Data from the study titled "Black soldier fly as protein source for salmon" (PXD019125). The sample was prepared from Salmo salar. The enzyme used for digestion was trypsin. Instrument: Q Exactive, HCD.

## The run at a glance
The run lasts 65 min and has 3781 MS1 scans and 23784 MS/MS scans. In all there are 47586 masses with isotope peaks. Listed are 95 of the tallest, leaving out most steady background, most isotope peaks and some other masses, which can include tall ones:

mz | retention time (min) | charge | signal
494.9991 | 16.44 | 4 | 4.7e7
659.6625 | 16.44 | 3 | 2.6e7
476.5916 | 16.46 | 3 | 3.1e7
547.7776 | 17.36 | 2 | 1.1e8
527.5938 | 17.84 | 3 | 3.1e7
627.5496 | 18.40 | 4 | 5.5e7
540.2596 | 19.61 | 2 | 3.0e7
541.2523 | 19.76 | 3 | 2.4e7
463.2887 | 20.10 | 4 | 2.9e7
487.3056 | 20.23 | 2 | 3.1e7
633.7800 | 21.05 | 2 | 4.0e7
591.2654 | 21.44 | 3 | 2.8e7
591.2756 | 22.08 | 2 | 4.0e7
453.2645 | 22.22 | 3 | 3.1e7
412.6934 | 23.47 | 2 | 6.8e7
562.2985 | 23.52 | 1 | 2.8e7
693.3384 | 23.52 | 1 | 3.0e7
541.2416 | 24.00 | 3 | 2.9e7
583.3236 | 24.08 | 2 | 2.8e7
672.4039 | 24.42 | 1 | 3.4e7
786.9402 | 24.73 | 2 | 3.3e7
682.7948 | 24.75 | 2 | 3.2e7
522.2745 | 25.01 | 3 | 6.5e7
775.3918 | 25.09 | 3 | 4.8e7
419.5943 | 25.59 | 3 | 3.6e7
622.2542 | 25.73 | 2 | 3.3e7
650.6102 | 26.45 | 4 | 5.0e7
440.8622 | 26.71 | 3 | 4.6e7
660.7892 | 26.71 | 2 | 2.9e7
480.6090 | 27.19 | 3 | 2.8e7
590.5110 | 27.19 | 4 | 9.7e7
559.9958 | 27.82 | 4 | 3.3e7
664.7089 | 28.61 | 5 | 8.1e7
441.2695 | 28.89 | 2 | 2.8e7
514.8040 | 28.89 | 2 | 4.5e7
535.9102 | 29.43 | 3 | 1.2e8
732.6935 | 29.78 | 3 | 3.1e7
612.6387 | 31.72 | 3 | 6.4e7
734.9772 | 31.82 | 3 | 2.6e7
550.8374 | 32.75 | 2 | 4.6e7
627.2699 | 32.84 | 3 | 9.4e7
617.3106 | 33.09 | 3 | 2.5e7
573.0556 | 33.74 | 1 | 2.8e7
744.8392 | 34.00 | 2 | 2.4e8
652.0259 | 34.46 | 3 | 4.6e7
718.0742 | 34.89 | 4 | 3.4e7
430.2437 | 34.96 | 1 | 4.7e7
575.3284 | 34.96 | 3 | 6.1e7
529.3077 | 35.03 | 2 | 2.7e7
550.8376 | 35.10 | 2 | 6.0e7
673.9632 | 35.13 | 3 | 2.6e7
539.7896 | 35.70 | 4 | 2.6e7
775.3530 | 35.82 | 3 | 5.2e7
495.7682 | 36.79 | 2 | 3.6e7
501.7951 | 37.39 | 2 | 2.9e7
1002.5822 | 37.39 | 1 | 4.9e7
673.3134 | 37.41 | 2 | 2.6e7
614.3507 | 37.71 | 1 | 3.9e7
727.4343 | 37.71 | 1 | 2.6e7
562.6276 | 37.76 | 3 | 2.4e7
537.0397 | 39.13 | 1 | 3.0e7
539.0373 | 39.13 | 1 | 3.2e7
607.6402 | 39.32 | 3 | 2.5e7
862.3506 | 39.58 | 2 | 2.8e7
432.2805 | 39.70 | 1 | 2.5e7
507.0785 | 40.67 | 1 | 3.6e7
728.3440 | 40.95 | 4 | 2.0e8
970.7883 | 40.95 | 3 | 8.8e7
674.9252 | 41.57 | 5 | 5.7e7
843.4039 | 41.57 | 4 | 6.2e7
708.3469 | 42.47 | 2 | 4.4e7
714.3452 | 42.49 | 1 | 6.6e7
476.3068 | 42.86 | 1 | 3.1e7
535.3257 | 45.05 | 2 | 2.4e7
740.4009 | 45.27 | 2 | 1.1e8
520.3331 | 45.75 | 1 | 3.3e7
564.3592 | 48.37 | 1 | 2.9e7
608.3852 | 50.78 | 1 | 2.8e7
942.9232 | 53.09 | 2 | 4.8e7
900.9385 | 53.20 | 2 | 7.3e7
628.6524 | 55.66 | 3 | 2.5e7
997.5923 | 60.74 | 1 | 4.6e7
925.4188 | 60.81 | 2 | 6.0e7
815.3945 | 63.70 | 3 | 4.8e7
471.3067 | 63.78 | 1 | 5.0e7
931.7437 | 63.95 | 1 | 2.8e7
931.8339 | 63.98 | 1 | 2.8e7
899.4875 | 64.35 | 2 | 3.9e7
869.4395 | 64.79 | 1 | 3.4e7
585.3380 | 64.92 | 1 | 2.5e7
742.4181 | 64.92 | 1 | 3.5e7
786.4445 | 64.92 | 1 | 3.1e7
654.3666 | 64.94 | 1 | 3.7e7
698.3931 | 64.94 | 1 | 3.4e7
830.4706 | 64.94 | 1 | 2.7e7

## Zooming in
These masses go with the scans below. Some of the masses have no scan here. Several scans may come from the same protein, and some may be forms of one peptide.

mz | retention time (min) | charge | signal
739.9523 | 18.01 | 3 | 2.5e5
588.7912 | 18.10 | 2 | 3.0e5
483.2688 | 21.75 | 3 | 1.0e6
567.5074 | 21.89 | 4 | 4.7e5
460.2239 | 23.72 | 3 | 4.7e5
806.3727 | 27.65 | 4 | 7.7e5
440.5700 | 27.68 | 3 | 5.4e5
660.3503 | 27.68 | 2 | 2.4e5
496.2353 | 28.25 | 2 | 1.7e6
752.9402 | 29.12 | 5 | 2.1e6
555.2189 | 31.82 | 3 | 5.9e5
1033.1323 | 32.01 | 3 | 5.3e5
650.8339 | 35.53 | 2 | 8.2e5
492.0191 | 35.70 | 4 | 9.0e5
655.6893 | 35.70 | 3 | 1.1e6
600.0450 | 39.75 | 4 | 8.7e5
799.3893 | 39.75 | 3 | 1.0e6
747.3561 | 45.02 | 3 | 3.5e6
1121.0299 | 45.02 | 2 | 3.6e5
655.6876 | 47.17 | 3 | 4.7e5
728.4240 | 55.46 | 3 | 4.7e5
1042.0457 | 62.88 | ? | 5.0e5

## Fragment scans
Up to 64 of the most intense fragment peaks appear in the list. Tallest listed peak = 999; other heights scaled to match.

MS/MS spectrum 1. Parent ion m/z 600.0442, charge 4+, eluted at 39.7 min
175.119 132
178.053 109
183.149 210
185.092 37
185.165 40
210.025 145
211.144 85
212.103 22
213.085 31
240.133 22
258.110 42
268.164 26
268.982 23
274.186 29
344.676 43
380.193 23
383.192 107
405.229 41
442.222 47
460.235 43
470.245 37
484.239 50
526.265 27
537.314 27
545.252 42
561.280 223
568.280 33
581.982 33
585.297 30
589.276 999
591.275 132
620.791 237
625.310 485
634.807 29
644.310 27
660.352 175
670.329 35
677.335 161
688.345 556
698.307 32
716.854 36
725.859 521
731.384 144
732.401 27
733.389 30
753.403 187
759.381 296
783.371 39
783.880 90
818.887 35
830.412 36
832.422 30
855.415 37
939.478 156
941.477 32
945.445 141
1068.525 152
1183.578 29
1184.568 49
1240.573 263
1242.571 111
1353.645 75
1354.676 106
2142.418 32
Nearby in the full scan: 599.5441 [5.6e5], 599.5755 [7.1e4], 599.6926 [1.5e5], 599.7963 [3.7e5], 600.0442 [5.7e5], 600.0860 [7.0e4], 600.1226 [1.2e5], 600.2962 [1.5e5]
Peak annotations: 175.119 y1 +R; 274.186 y2 +V; 405.229 y3 +M; 568.280 y4 +Y; 625.310 y5 +G; 753.403 y6 +K; 939.478 y7 +W; 470.245 y7 2+; 1068.525 y8 +E; 1240.573 y10 +GD; 620.791 y10 2+; 1353.645 y11 +L; 677.335 y11 2+; 725.859 y12 2+ +P; 484.239 y12 3+; 783.371 y13 2+ +D; 818.887 y14 2+ +A; 460.235 b4; 589.276 b5 +E; 688.345 b6 +V; 344.676 b6 2+; 759.381 b7 +A; 380.193 b7 2+; 830.412 b8 +A; 945.445 b9 +D; 716.854 y12-H2O 2+; 442.222 b4-H2O; 670.329 b6-H2O; 561.280 a5; 731.384 a7; 183.149 internal PL-CO; 185.092 internal DP-CO; 211.144 internal PL; 213.085 internal DP; 258.110 internal AAD; 268.164 internal PLG; 383.192 internal DPLG; 783.880 y13 2+ M+1
Proposed sequence: RMATEVAADPLGDEWKGYMVR selected as M+2
Confidence: 0.99
Protein: 40S ribosomal protein S6 (RS6, B5DGY9)

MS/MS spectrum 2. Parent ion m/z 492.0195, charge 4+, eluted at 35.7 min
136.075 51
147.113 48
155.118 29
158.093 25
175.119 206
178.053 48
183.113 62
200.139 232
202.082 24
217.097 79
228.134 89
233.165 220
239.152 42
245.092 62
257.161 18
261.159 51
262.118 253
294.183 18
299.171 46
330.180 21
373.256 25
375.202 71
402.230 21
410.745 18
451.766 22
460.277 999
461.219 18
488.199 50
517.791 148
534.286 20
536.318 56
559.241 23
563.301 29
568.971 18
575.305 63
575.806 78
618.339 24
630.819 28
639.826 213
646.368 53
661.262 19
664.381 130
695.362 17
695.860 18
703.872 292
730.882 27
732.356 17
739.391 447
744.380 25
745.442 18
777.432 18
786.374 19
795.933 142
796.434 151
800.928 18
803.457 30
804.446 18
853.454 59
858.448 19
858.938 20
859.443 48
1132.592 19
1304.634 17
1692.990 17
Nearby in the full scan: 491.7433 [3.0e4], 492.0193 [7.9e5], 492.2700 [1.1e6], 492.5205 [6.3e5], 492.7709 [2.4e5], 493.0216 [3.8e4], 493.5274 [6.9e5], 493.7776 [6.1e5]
Peak annotations: 175.119 y1 +R; 373.256 y3 +VV; 536.318 y4 +Y; 664.381 y5 +Q; 410.745 y6 2+ +R; 460.277 y7 2+ +V; 517.791 y8 2+ +D; 575.305 y9 2+ +D; 639.826 y10 2+ +E; 703.872 y11 2+ +K; 739.391 y12 2+ +A; 795.933 y13 2+ +L; 568.971 y14 3+ +N; 261.159 b2 +LF; 375.202 b3 +N; 158.093 y1-NH3; 257.161 y2-NH3; 803.457 y6-NH3; 402.230 y6-NH3 2+; 451.766 y7-NH3 2+; 630.819 y10-H2O 2+; 695.362 y11-NH3 2+; 730.882 y12-NH3 2+; 233.165 a2; 200.139 internal AK; 228.134 internal NL; 262.118 internal FN; 299.171 internal NLA; 488.199 internal KEDD; 136.075 imm(Y); 575.806 y9 2+ M+1; 695.860 y11-NH3 2+ M+1; 796.434 y13 2+ M+1
Proposed sequence: LFNLAKEDDVRQYVVR
Confidence: 0.99
Protein: 40S ribosomal protein S6 (RS6, B5DGY9)

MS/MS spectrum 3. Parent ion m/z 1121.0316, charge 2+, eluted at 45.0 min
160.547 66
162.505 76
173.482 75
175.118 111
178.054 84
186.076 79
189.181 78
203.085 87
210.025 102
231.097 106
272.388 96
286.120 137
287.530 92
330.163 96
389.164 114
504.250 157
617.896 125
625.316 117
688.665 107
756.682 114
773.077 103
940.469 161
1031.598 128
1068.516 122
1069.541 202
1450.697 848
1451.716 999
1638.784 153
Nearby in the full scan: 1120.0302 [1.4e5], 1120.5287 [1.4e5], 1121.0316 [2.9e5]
Peak annotations: 175.118 y1 +R; 625.316 y5; 1068.516 y8 +EWK; 1450.697 y12; 203.085 b2 +MA; 286.120 b3-H2O; 330.163 internal TEV
Proposed sequence: MATEVAADPLGDEWKGYMVR selected as M+2
Confidence: 0.90
Protein: 40S ribosomal protein S6 (RS6, B5DGY9)

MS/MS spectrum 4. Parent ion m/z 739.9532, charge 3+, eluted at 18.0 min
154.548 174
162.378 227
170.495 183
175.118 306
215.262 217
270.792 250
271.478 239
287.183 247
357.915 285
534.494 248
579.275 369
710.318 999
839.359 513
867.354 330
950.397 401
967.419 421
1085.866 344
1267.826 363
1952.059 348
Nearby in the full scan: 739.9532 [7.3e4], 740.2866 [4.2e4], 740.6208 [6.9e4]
Peak annotations: 175.118 y1 +R; 579.275 y5; 710.318 y6 +M; 839.359 y7 +E; 967.419 y8 +Q; 950.397 y8-NH3
Proposed sequence: NTLMHSC(+57.02)SC(+57.02)C(+57.02)QEMSTSER
Confidence: 0.90
Protein: Mucin-5AC-like (LOC106598357, A0ABM3E984)

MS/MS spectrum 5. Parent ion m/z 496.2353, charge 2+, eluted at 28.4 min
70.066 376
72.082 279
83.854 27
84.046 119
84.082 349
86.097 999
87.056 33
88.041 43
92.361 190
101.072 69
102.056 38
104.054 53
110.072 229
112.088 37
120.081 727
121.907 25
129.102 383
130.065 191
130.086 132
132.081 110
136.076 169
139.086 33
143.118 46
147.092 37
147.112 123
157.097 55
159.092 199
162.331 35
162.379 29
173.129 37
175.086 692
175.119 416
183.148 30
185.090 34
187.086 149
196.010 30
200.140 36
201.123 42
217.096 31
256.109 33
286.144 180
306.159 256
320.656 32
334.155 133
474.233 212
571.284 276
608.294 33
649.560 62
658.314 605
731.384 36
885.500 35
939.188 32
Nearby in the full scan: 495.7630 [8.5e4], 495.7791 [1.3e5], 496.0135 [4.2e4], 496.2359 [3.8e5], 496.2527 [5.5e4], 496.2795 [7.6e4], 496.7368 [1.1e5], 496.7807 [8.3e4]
Peak annotations: 175.119 y1 +R; 474.233 y4 +PSD; 571.284 y5 +P; 286.144 y5 2+; 658.314 y6 +S; 334.155 b2 +FW; 320.656 y6-H2O 2+; 306.159 a2; 70.066 imm(P); 88.041 imm(D); 112.088 imm(R-NH3); 120.081 imm(F); 159.092 imm(W)
Proposed sequence: FWSPPSDR
Confidence: 0.90
Protein: Mucin-5AC-like (LOC106598357, A0ABM3E984)

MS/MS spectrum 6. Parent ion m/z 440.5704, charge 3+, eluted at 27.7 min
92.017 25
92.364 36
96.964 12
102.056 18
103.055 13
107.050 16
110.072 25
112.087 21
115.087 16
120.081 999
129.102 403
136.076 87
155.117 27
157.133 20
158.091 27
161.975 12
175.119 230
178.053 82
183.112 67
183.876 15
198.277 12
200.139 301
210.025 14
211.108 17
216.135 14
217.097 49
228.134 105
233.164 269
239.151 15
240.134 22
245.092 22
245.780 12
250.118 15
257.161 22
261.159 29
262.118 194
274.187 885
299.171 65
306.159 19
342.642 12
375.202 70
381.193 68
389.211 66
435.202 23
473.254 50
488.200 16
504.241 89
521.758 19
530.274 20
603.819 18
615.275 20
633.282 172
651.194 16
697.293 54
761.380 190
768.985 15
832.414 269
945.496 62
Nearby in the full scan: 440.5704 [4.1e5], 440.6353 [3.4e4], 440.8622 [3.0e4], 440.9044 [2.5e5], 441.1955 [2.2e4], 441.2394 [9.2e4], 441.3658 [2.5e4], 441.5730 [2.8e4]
Relative to scan 2, the neutral mass is about 645.36 Da lighter. The peaks in common include scan 2's b2, b3 and y1. Moved by the same mass, divided by the ion's charge: scan 2's y11 2+ to 381.193 (y6 2+ here), y13 2+ to 473.254 (y8 2+ here).
Peak annotations: 175.119 y1 +R; 274.187 y2 +V; 389.211 y3 +D; 504.241 y4 +D; 633.282 y5 +E; 761.380 y6 +K; 381.193 y6 2+; 832.414 y7 +A; 945.496 y8 +L; 473.254 y8 2+; 530.274 y9 2+ +N; 261.159 b2 +LF; 375.202 b3 +N; 158.091 y1-NH3; 257.161 y2-NH3; 615.275 y5-H2O; 521.758 y9-NH3 2+; 233.164 a2; 200.139 internal AK; 228.134 internal NL; 262.118 internal FN; 299.171 internal NLA; 488.200 internal KEDD; 102.056 imm(E); 112.087 imm(R-NH3); 120.081 imm(F)
Proposed sequence: LFNLAKEDDVR
Confidence: 0.99
Protein: 40S ribosomal protein S6 (RS6, B5DGY9)

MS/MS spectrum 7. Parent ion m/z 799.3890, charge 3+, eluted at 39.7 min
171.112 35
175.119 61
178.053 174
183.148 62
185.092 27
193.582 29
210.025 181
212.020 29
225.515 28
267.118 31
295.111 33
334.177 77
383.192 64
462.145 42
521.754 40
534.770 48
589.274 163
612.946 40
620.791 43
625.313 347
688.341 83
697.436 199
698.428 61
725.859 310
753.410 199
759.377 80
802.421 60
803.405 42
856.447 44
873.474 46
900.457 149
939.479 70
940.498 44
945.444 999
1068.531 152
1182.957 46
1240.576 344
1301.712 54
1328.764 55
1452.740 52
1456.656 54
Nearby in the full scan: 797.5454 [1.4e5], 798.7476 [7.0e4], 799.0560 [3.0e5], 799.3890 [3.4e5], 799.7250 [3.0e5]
Peak annotations: 175.119 y1 +R; 625.313 y5; 753.410 y6 +K; 939.479 y7 +W; 1068.531 y8 +E; 534.770 y8 2+; 1240.576 y10 +GD; 620.791 y10 2+; 725.859 y12 2+ +PL; 589.274 b5; 688.341 b6 +V; 759.377 b7 +A; 945.444 b9 +AD; 521.754 b10 2+ +P; 1456.656 b14; 171.112 internal VA; 267.118 internal YM-CO; 295.111 internal YM; 383.192 internal DPLG
Proposed sequence: RMATEVAADPLGDEWKGYMVR selected as M+1
Confidence: 0.99
Protein: 40S ribosomal protein S6 (RS6, B5DGY9)

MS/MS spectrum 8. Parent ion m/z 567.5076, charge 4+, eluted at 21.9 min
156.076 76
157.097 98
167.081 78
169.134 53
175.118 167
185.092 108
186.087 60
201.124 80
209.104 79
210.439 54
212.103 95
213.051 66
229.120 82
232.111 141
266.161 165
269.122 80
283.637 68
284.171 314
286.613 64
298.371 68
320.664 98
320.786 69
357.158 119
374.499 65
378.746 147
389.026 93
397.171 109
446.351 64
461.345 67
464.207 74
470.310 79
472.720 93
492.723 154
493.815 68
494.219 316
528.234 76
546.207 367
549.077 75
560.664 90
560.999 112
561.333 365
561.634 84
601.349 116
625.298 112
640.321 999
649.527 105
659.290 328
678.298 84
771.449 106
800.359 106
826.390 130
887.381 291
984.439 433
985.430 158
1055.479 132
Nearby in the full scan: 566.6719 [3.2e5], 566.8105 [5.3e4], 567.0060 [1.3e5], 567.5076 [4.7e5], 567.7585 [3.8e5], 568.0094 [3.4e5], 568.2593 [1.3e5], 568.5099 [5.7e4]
Peak annotations: 284.171 y2 +HK; 640.321 y6; 320.664 y6 2+; 800.359 y7 +C(+57.02); 887.381 y8 +S; 984.439 y9 +P; 492.723 y9 2+; 546.207 b4; 659.290 b5 +L; 464.207 b8 2+ +PNG; 1055.479 b9 +Q; 528.234 b9 2+; 266.161 y2-H2O; 213.051 b2-NH3; 157.097 internal PS-CO; 167.081 internal PS-H2O; 185.092 internal PS; 186.087 internal GQ; 201.124 internal ID-CO; 209.104 internal AH; 212.103 internal PN; 229.120 internal ID; 269.122 internal PNG; 357.158 internal PGMA; 494.219 internal PGMAH
Proposed sequence: NDC(+57.02)RLPNGQIDPSC(+57.02)PGMAHK
Confidence: 0.90
Protein: a variant or close relative of Mucin-5AC-like (LOC106598357, A0ABM3E984)

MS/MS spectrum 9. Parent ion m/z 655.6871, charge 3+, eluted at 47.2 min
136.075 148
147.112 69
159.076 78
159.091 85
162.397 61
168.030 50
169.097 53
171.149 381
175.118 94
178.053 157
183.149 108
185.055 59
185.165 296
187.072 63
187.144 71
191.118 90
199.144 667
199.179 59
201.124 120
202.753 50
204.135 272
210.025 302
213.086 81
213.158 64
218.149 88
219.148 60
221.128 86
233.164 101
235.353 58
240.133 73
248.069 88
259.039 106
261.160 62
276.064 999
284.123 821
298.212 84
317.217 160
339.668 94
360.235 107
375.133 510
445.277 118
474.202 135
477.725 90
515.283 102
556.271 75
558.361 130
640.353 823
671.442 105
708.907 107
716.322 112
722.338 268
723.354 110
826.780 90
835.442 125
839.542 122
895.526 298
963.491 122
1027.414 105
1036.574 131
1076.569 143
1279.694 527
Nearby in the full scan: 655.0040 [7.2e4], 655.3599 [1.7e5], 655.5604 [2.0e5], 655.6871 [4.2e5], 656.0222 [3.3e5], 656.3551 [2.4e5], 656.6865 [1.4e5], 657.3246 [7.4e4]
Peak annotations: 147.112 y1 +K; 204.135 y2 +G; 317.217 y3 +L; 445.277 y4 +Q; 558.361 y5 +I; 671.442 y6 +I; 895.526 y8 +SH; 1279.694 y12; 640.353 y12 2+; 276.064 b2 +DC(+57.02); 375.133 b3 +V; 474.202 b4 +V; 248.069 a2; 284.123 internal PDA; 298.212 internal VVV
Proposed sequence: DC(+57.02)VVVLPDATSHIIQLGK
Confidence: 0.99
Protein: Mucin-5AC-like (LOC106598357, A0ABM3E984)

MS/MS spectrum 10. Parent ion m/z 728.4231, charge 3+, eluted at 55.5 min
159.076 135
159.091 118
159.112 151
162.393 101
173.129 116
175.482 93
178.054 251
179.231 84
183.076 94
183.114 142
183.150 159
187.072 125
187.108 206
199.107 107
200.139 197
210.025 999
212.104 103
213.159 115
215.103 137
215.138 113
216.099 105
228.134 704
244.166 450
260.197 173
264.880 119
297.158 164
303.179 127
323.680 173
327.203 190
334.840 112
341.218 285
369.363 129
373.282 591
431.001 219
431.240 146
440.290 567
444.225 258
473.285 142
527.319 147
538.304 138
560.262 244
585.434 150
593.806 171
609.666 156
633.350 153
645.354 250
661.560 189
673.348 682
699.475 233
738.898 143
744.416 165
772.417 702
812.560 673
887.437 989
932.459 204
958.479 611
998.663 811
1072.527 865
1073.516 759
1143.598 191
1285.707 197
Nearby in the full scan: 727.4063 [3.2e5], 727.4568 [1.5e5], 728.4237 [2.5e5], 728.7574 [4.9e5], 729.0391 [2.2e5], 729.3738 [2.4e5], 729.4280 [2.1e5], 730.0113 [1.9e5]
Peak annotations: 260.197 y2 +IK; 373.282 y3 +I; 585.434 y5 +LV; 699.475 y6 +N; 812.560 y7 +L; 998.663 y9 +SV; 187.108 b2 +SV; 560.262 b5 +RGC(+57.02); 673.348 b6 +I; 772.417 b7 +V; 887.437 b8 +D; 444.225 b8 2+; 958.479 b9 +A; 1072.527 b10 +N; 159.112 a2; 645.354 a6; 744.416 a7; 159.076 internal DA-CO; 187.072 internal DA; 200.139 internal NL-CO; 213.159 internal IV; 215.103 internal VD; 228.134 internal NL; 327.203 internal VLN; 341.218 internal LNL; 440.290 internal VLNL
Proposed sequence: SVRGC(+57.02)IVDANLSVLNLVIIK
Confidence: 0.99
Protein: 40S ribosomal protein S6 (RS6, B5DGY9)

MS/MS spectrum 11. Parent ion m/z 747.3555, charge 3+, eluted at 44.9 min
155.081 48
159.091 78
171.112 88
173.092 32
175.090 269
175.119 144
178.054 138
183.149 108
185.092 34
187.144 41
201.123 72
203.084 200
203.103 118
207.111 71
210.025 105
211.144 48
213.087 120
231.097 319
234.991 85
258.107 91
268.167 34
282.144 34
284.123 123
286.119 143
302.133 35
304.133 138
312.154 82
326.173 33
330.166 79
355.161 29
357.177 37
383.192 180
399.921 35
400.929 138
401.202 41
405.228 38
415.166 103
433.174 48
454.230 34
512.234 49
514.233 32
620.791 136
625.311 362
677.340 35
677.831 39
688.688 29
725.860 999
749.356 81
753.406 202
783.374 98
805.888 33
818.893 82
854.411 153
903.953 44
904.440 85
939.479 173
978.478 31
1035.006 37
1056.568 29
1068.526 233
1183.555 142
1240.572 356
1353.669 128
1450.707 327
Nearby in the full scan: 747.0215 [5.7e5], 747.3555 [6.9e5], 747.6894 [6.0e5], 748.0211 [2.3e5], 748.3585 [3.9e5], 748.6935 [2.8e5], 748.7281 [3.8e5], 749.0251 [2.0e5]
Peak annotations: 175.119 y1 +R; 405.228 y3 +MV; 625.311 y5 +GY; 753.406 y6 +K; 939.479 y7 +W; 1068.526 y8 +E; 1183.555 y9 +D; 1240.572 y10 +G; 620.791 y10 2+; 1353.669 y11 +L; 677.340 y11 2+; 1450.707 y12 +P; 725.860 y12 2+; 783.374 y13 2+ +D; 818.893 y14 2+ +A; 854.411 y15 2+ +A; 903.953 y16 2+ +V; 203.084 b2 +MA; 304.133 b3 +T; 433.174 b4 +E; 286.119 b3-H2O; 415.166 b4-H2O; 514.233 b5-H2O; 175.090 a2; 155.081 internal AT-H2O; 171.112 internal VA; 173.092 internal AT; 183.149 internal PL-CO; 185.092 internal DP-CO; 203.103 internal TE-CO; 211.144 internal PL; 213.087 internal DP; 231.097 internal TE; 258.107 internal AAD; 268.167 internal PLG; 284.123 internal ADP; 302.133 internal ATE; 312.154 internal TEV-H2O; 326.173 internal DPL; 330.166 internal TEV; 355.161 internal AADP; 357.177 internal VAAD; 383.192 internal DPLG; 401.202 internal ATEV; 512.234 internal PLGDE; 159.091 imm(W)
Proposed sequence: MATEVAADPLGDEWKGYMVR selected as M+1
Confidence: 0.99
Protein: 40S ribosomal protein S6 (RS6, B5DGY9)

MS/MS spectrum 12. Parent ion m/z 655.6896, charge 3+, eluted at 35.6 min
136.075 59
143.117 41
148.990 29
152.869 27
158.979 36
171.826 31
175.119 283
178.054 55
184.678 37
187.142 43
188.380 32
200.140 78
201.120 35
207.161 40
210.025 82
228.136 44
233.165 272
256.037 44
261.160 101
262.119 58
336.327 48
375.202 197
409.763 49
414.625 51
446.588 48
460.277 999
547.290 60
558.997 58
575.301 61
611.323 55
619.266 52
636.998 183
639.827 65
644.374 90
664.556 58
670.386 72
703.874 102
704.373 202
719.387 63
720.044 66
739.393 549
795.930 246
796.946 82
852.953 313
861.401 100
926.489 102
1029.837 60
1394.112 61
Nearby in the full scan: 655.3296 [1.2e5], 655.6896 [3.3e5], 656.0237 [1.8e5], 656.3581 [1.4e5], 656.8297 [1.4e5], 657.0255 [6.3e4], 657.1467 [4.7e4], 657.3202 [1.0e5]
Same neutral mass as scan 2, in a different charge state and at about the same time. The peaks in common include that scan's b3, y1, y7 2+, y9 2+, y10 2+, y11 2+, y12 2+ and y13 2+.
Peak annotations: 175.119 y1 +R; 460.277 y7 2+; 575.301 y9 2+ +DD; 639.827 y10 2+ +E; 703.874 y11 2+ +K; 739.393 y12 2+ +A; 795.930 y13 2+ +L; 852.953 y14 2+ +N; 926.489 y15 2+ +F; 261.160 b2 +LF; 375.202 b3 +N; 670.386 b6-NH3; 233.165 a2; 200.140 internal AK; 228.136 internal NL; 262.119 internal FN; 136.075 imm(Y)
Proposed sequence: LFNLAKEDDVRQYVVR
Confidence: 0.99
Protein: 40S ribosomal protein S6 (RS6, B5DGY9)

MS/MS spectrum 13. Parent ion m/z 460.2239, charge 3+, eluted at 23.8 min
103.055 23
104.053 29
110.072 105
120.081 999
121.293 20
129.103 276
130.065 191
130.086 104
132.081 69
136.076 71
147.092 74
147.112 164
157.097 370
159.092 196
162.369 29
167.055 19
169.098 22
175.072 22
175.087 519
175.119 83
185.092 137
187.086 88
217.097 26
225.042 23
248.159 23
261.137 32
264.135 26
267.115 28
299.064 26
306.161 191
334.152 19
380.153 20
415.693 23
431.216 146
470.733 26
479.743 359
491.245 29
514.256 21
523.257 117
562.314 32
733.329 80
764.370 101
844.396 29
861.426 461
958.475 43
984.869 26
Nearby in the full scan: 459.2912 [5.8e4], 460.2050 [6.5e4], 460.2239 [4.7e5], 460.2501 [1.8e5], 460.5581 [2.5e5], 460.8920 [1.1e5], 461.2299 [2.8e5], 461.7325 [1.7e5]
Compared with scan 5, this peptide measures about 387.19 Da heavier. The peaks in common include that scan's b2. Moved by the same mass, divided by the ion's charge: that scan's y1 to 562.314 (y4 here), y4 to 861.426 (y7 here), y5 to 958.475 (y8 here), y5 2+ to 479.743 (y8 2+ here).
Peak annotations: 147.112 y1 +K; 562.314 y4 +RC(+57.02)V; 764.370 y6 +SD; 861.426 y7 +P; 431.216 y7 2+; 958.475 y8 +P; 479.743 y8 2+; 523.257 y9 2+ +S; 334.152 b2 +FW; 129.103 y1-H2O; 130.086 y1-NH3; 844.396 y7-NH3; 470.733 y8-H2O 2+; 514.256 y9-H2O 2+; 306.161 a2; 157.097 internal SP-CO; 185.092 internal SP; 120.081 imm(F); 159.092 imm(W)
Proposed sequence: FWSPPSDRC(+57.02)VK
Confidence: 0.99
Protein: Mucin-5AC-like (LOC106598357, A0ABM3E984)

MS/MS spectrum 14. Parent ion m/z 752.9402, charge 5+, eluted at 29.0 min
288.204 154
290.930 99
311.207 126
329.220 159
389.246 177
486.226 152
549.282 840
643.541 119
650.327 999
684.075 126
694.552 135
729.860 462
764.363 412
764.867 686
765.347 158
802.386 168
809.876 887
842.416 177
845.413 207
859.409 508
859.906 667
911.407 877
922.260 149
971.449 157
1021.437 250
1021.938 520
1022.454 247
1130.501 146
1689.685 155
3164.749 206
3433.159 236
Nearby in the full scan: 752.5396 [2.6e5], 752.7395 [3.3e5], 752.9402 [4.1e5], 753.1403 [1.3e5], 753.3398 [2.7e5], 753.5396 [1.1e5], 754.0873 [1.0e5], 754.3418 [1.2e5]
Peak annotations: 288.204 y2 +LR; 389.246 y3 +T; 549.282 y4 +C(+57.02); 650.327 y5 +T; 911.407 y7 +C(+57.02)T; 1021.437 y18 2+; 329.220 b3 +SKL; 729.860 b12 2+; 809.876 b13 2+ +C(+57.02); 859.409 b14 2+ +V; 311.207 b3-H2O; 859.906 b14 2+ M+1; 1021.938 y18 2+ M+1
Proposed sequence: SKLEC(+57.02)PVFRPEDC(+57.02)VPGTEKTDANGC(+57.02)C(+57.02)TTC(+57.02)TLR selected as M+2
Confidence: 0.60
Other possibilities: SKLEC(+57.02)PVFRPEDC(+57.02)VPGTEKTDAN(+0.98)GC(+57.02)C(+57.02)TTC(+57.02)TLR selected as M+1, 0.25
The extra dalton could be deamidation or an isotope peak.
Protein: a variant or close relative of Mucin-5AC-like (LOC106598357, A0ABM3E984)

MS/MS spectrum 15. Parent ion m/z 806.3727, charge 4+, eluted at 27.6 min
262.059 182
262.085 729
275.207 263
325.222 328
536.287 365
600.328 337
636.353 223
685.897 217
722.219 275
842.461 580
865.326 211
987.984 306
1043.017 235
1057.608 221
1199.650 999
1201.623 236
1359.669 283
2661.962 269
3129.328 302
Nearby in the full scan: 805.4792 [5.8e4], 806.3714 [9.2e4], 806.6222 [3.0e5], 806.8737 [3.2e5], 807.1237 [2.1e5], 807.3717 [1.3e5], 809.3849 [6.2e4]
Peak annotations: 275.207 y2 +KK; 536.287 y4 +TC(+57.02); 1199.650 y10; 600.328 y10 2+; 1359.669 y11 +C(+57.02); 842.461 y14 2+ +PVK; 262.085 b2 +C(+57.02)T; 722.219 b6; 325.222 internal PVK
Proposed sequence: C(+57.02)TC(+57.02)NADTLSVQC(+57.02)EPVKC(+57.02)PPQEIVTC(+57.02)KK
Confidence: 0.90
Protein: a variant or close relative of Mucin-5AC-like (LOC106598357, A0ABM3E984)

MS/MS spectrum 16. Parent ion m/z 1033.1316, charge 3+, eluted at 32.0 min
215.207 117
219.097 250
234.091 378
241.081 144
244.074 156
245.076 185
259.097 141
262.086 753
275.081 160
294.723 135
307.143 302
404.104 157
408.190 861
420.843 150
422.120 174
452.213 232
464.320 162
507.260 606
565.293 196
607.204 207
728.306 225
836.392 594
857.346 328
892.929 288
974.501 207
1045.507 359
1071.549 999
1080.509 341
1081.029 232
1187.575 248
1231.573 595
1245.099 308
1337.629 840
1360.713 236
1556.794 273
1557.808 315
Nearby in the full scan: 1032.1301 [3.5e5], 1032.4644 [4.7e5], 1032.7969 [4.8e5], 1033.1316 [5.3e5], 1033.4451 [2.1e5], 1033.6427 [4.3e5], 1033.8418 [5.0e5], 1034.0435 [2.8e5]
Peak annotations: 307.143 y2 +C(+57.02)K; 408.190 y3 +T; 507.260 y4 +V; 974.501 y8; 1071.549 y9 +P; 1231.573 y10 +C(+57.02); 1080.509 y18 2+; 1187.575 y20 2+ +TL; 1245.099 y21 2+ +D; 1337.629 y23 2+ +NA; 262.086 b2 +C(+57.02)T; 422.120 b3 +C(+57.02); 607.204 b5 +NA; 244.074 b2-H2O; 404.104 b3-H2O; 234.091 a2; 275.081 internal C(+57.02)N; 452.213 internal PPQE
Proposed sequence: C(+57.02)TC(+57.02)NADTLSVQ(+0.98)C(+57.02)EPVKC(+57.02)PPQEIVTC(+57.02)K selected as M+2
Confidence: 0.85
Protein: a variant or close relative of Mucin-5AC-like (LOC106598357, A0ABM3E984)

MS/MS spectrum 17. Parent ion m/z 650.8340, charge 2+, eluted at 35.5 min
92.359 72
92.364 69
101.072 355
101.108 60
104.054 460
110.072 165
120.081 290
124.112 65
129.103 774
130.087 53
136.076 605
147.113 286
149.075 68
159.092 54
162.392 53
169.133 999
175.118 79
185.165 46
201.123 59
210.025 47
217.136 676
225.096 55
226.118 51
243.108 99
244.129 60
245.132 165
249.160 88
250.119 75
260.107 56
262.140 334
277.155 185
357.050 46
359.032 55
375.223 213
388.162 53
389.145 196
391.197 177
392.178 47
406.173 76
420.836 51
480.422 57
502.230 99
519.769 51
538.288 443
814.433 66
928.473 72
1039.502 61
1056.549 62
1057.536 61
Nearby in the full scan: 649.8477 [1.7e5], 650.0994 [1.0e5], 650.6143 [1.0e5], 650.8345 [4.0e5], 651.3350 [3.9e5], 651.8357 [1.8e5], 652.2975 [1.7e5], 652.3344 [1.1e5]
Peak annotations: 147.113 y1 +K; 262.140 y2 +D; 375.223 y3 +I; 538.288 y4 +Y; 814.433 y6 +YI; 928.473 y7 +N; 245.132 b2 +IM; 129.103 y1-H2O; 130.087 y1-NH3; 244.129 y2-H2O; 1039.502 y8-NH3; 519.769 y8-H2O 2+; 217.136 a2; 243.108 internal QN; 249.160 internal YI-CO; 260.107 internal MQ; 277.155 internal YI; 391.197 internal NYI; 406.173 internal QNY; 101.072 imm(Q); 101.108 imm(K); 104.054 imm(M); 136.076 imm(Y)
Proposed sequence: IMQNYIYIDK
Confidence: 0.99
Protein: Mucin-5AC-like (LOC106598357, A0ABM3E984)

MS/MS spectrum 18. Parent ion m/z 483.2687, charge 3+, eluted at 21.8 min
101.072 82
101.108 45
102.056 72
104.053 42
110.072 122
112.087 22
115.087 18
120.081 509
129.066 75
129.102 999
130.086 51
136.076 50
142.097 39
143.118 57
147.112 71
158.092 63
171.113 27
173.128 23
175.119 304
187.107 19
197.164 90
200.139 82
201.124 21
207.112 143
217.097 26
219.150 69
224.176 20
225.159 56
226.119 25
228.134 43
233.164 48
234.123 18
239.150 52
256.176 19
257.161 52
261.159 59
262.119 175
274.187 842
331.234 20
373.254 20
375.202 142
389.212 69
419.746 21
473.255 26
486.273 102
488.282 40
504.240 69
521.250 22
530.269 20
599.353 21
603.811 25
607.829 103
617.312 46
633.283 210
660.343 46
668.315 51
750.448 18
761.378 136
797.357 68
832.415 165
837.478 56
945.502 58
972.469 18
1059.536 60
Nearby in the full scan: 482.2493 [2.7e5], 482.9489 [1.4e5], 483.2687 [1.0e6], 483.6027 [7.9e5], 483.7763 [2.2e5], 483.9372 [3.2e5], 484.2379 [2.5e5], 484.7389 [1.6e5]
Against scan 6, this peptide measures about 128.09 Da heavier. Recurring here: scan 6's y3, y4, y5, y6, y7, y8, y8 2+ and y9 2+.
Peak annotations: 175.119 y1 +R; 274.187 y2 +V; 389.212 y3 +D; 504.240 y4 +D; 633.283 y5 +E; 761.378 y6 +K; 832.415 y7 +A; 945.502 y8 +L; 473.255 y8 2+; 1059.536 y9 +N; 530.269 y9 2+; 603.811 y10 2+ +F; 660.343 y11 2+ +L; 158.092 y1-NH3; 256.176 y2-H2O; 257.161 y2-NH3; 224.176 b2-H2O; 225.159 b2-NH3; 486.273 b4-NH3; 599.353 b5-NH3; 101.108 a1; 200.139 internal AK; 228.134 internal NL; 233.164 internal LF-CO; 234.123 internal FN-CO; 261.159 internal LF; 262.119 internal FN; 375.202 internal LFN; 488.282 internal LFNL; 102.056 imm(E); 112.087 imm(R-NH3); 120.081 imm(F)
Proposed sequence: KLFNLAKEDDVR
Confidence: 0.99
Protein: 40S ribosomal protein S6 (RS6, B5DGY9)

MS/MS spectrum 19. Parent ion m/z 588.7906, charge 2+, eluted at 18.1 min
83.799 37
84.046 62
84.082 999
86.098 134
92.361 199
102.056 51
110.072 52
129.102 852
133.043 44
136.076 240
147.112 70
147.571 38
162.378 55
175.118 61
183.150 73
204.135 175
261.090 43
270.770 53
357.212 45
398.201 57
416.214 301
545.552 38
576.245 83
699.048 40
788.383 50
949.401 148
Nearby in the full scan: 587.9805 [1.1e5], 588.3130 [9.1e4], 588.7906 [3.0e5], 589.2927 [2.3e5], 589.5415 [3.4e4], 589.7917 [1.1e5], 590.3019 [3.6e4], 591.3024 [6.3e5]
Peak annotations: 147.112 y1 +K; 204.135 y2 +G; 416.214 y4 +PD; 576.245 y5 +C(+57.02); 949.401 y8 +EML; 357.212 b3 +KVE; 129.102 y1-H2O; 398.201 y4-H2O; 84.082 imm(K-NH3); 86.098 imm(L/I); 102.056 imm(E); 133.043 imm(C(cam))
Proposed sequence: KVEMLC(+57.02)PDGK
Confidence: 0.99
Protein: Mucin-5AC-like (LOC106598357, A0ABM3E984)

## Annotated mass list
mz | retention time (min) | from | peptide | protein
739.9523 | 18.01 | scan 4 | NTLMHSC(+57.02)SC(+57.02)C(+57.02)QEMSTSER | Mucin-5AC-like (A0ABM3E984)
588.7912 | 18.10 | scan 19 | KVEMLC(+57.02)PDGK | Mucin-5AC-like (A0ABM3E984)
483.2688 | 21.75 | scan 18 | KLFNLAKEDDVR | RS6
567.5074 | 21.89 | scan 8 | NDC(+57.02)RLPNGQIDPSC(+57.02)PGMAHK | a variant or close relative of Mucin-5AC-like (A0ABM3E984)
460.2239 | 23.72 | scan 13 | FWSPPSDRC(+57.02)VK | Mucin-5AC-like (A0ABM3E984)
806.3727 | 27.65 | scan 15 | C(+57.02)TC(+57.02)NADTLSVQC(+57.02)EPVKC(+57.02)PPQEIVTC(+57.02)KK | a variant or close relative of Mucin-5AC-like (A0ABM3E984)
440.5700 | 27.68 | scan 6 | LFNLAKEDDVR | RS6
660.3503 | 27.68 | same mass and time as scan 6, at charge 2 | LFNLAKEDDVR | RS6
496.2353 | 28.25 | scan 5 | FWSPPSDR | Mucin-5AC-like (A0ABM3E984)
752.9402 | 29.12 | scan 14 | SKLEC(+57.02)PVFRPEDC(+57.02)VPGTEKTDANGC(+57.02)C(+57.02)TTC(+57.02)TLR selected as M+2 (uncertain) | a variant or close relative of Mucin-5AC-like (A0ABM3E984)
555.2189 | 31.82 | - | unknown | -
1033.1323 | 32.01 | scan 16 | C(+57.02)TC(+57.02)NADTLSVQ(+0.98)C(+57.02)EPVKC(+57.02)PPQEIVTC(+57.02)K selected as M+2 | a variant or close relative of Mucin-5AC-like (A0ABM3E984)
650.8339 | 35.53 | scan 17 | IMQNYIYIDK | Mucin-5AC-like (A0ABM3E984)
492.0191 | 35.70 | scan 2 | LFNLAKEDDVRQYVVR | RS6
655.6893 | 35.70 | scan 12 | LFNLAKEDDVRQYVVR | RS6
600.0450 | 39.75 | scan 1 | RMATEVAADPLGDEWKGYMVR selected as M+2 | RS6
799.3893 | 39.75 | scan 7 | RMATEVAADPLGDEWKGYMVR selected as M+1 | RS6
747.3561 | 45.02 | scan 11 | MATEVAADPLGDEWKGYMVR selected as M+1 | RS6
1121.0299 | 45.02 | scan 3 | MATEVAADPLGDEWKGYMVR selected as M+2 | RS6
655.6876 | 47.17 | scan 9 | DC(+57.02)VVVLPDATSHIIQLGK | Mucin-5AC-like (A0ABM3E984)
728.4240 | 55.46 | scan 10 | SVRGC(+57.02)IVDANLSVLNLVIIK | RS6
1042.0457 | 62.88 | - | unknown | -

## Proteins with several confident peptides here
- Scans 1, 2, 3, 6, 7, 10, 11, 12 and 18: 6 peptides of 40S ribosomal protein S6 (RS6, B5DGY9). These scans cover residues 31-51, 96-115 and 143-159 of its 249 residues.
- Scans 4, 5, 8, 9, 13, 14, 15, 16, 17 and 19: 10 peptides of Mucin-5AC-like (LOC106598357, A0ABM3E984) or of its close relatives.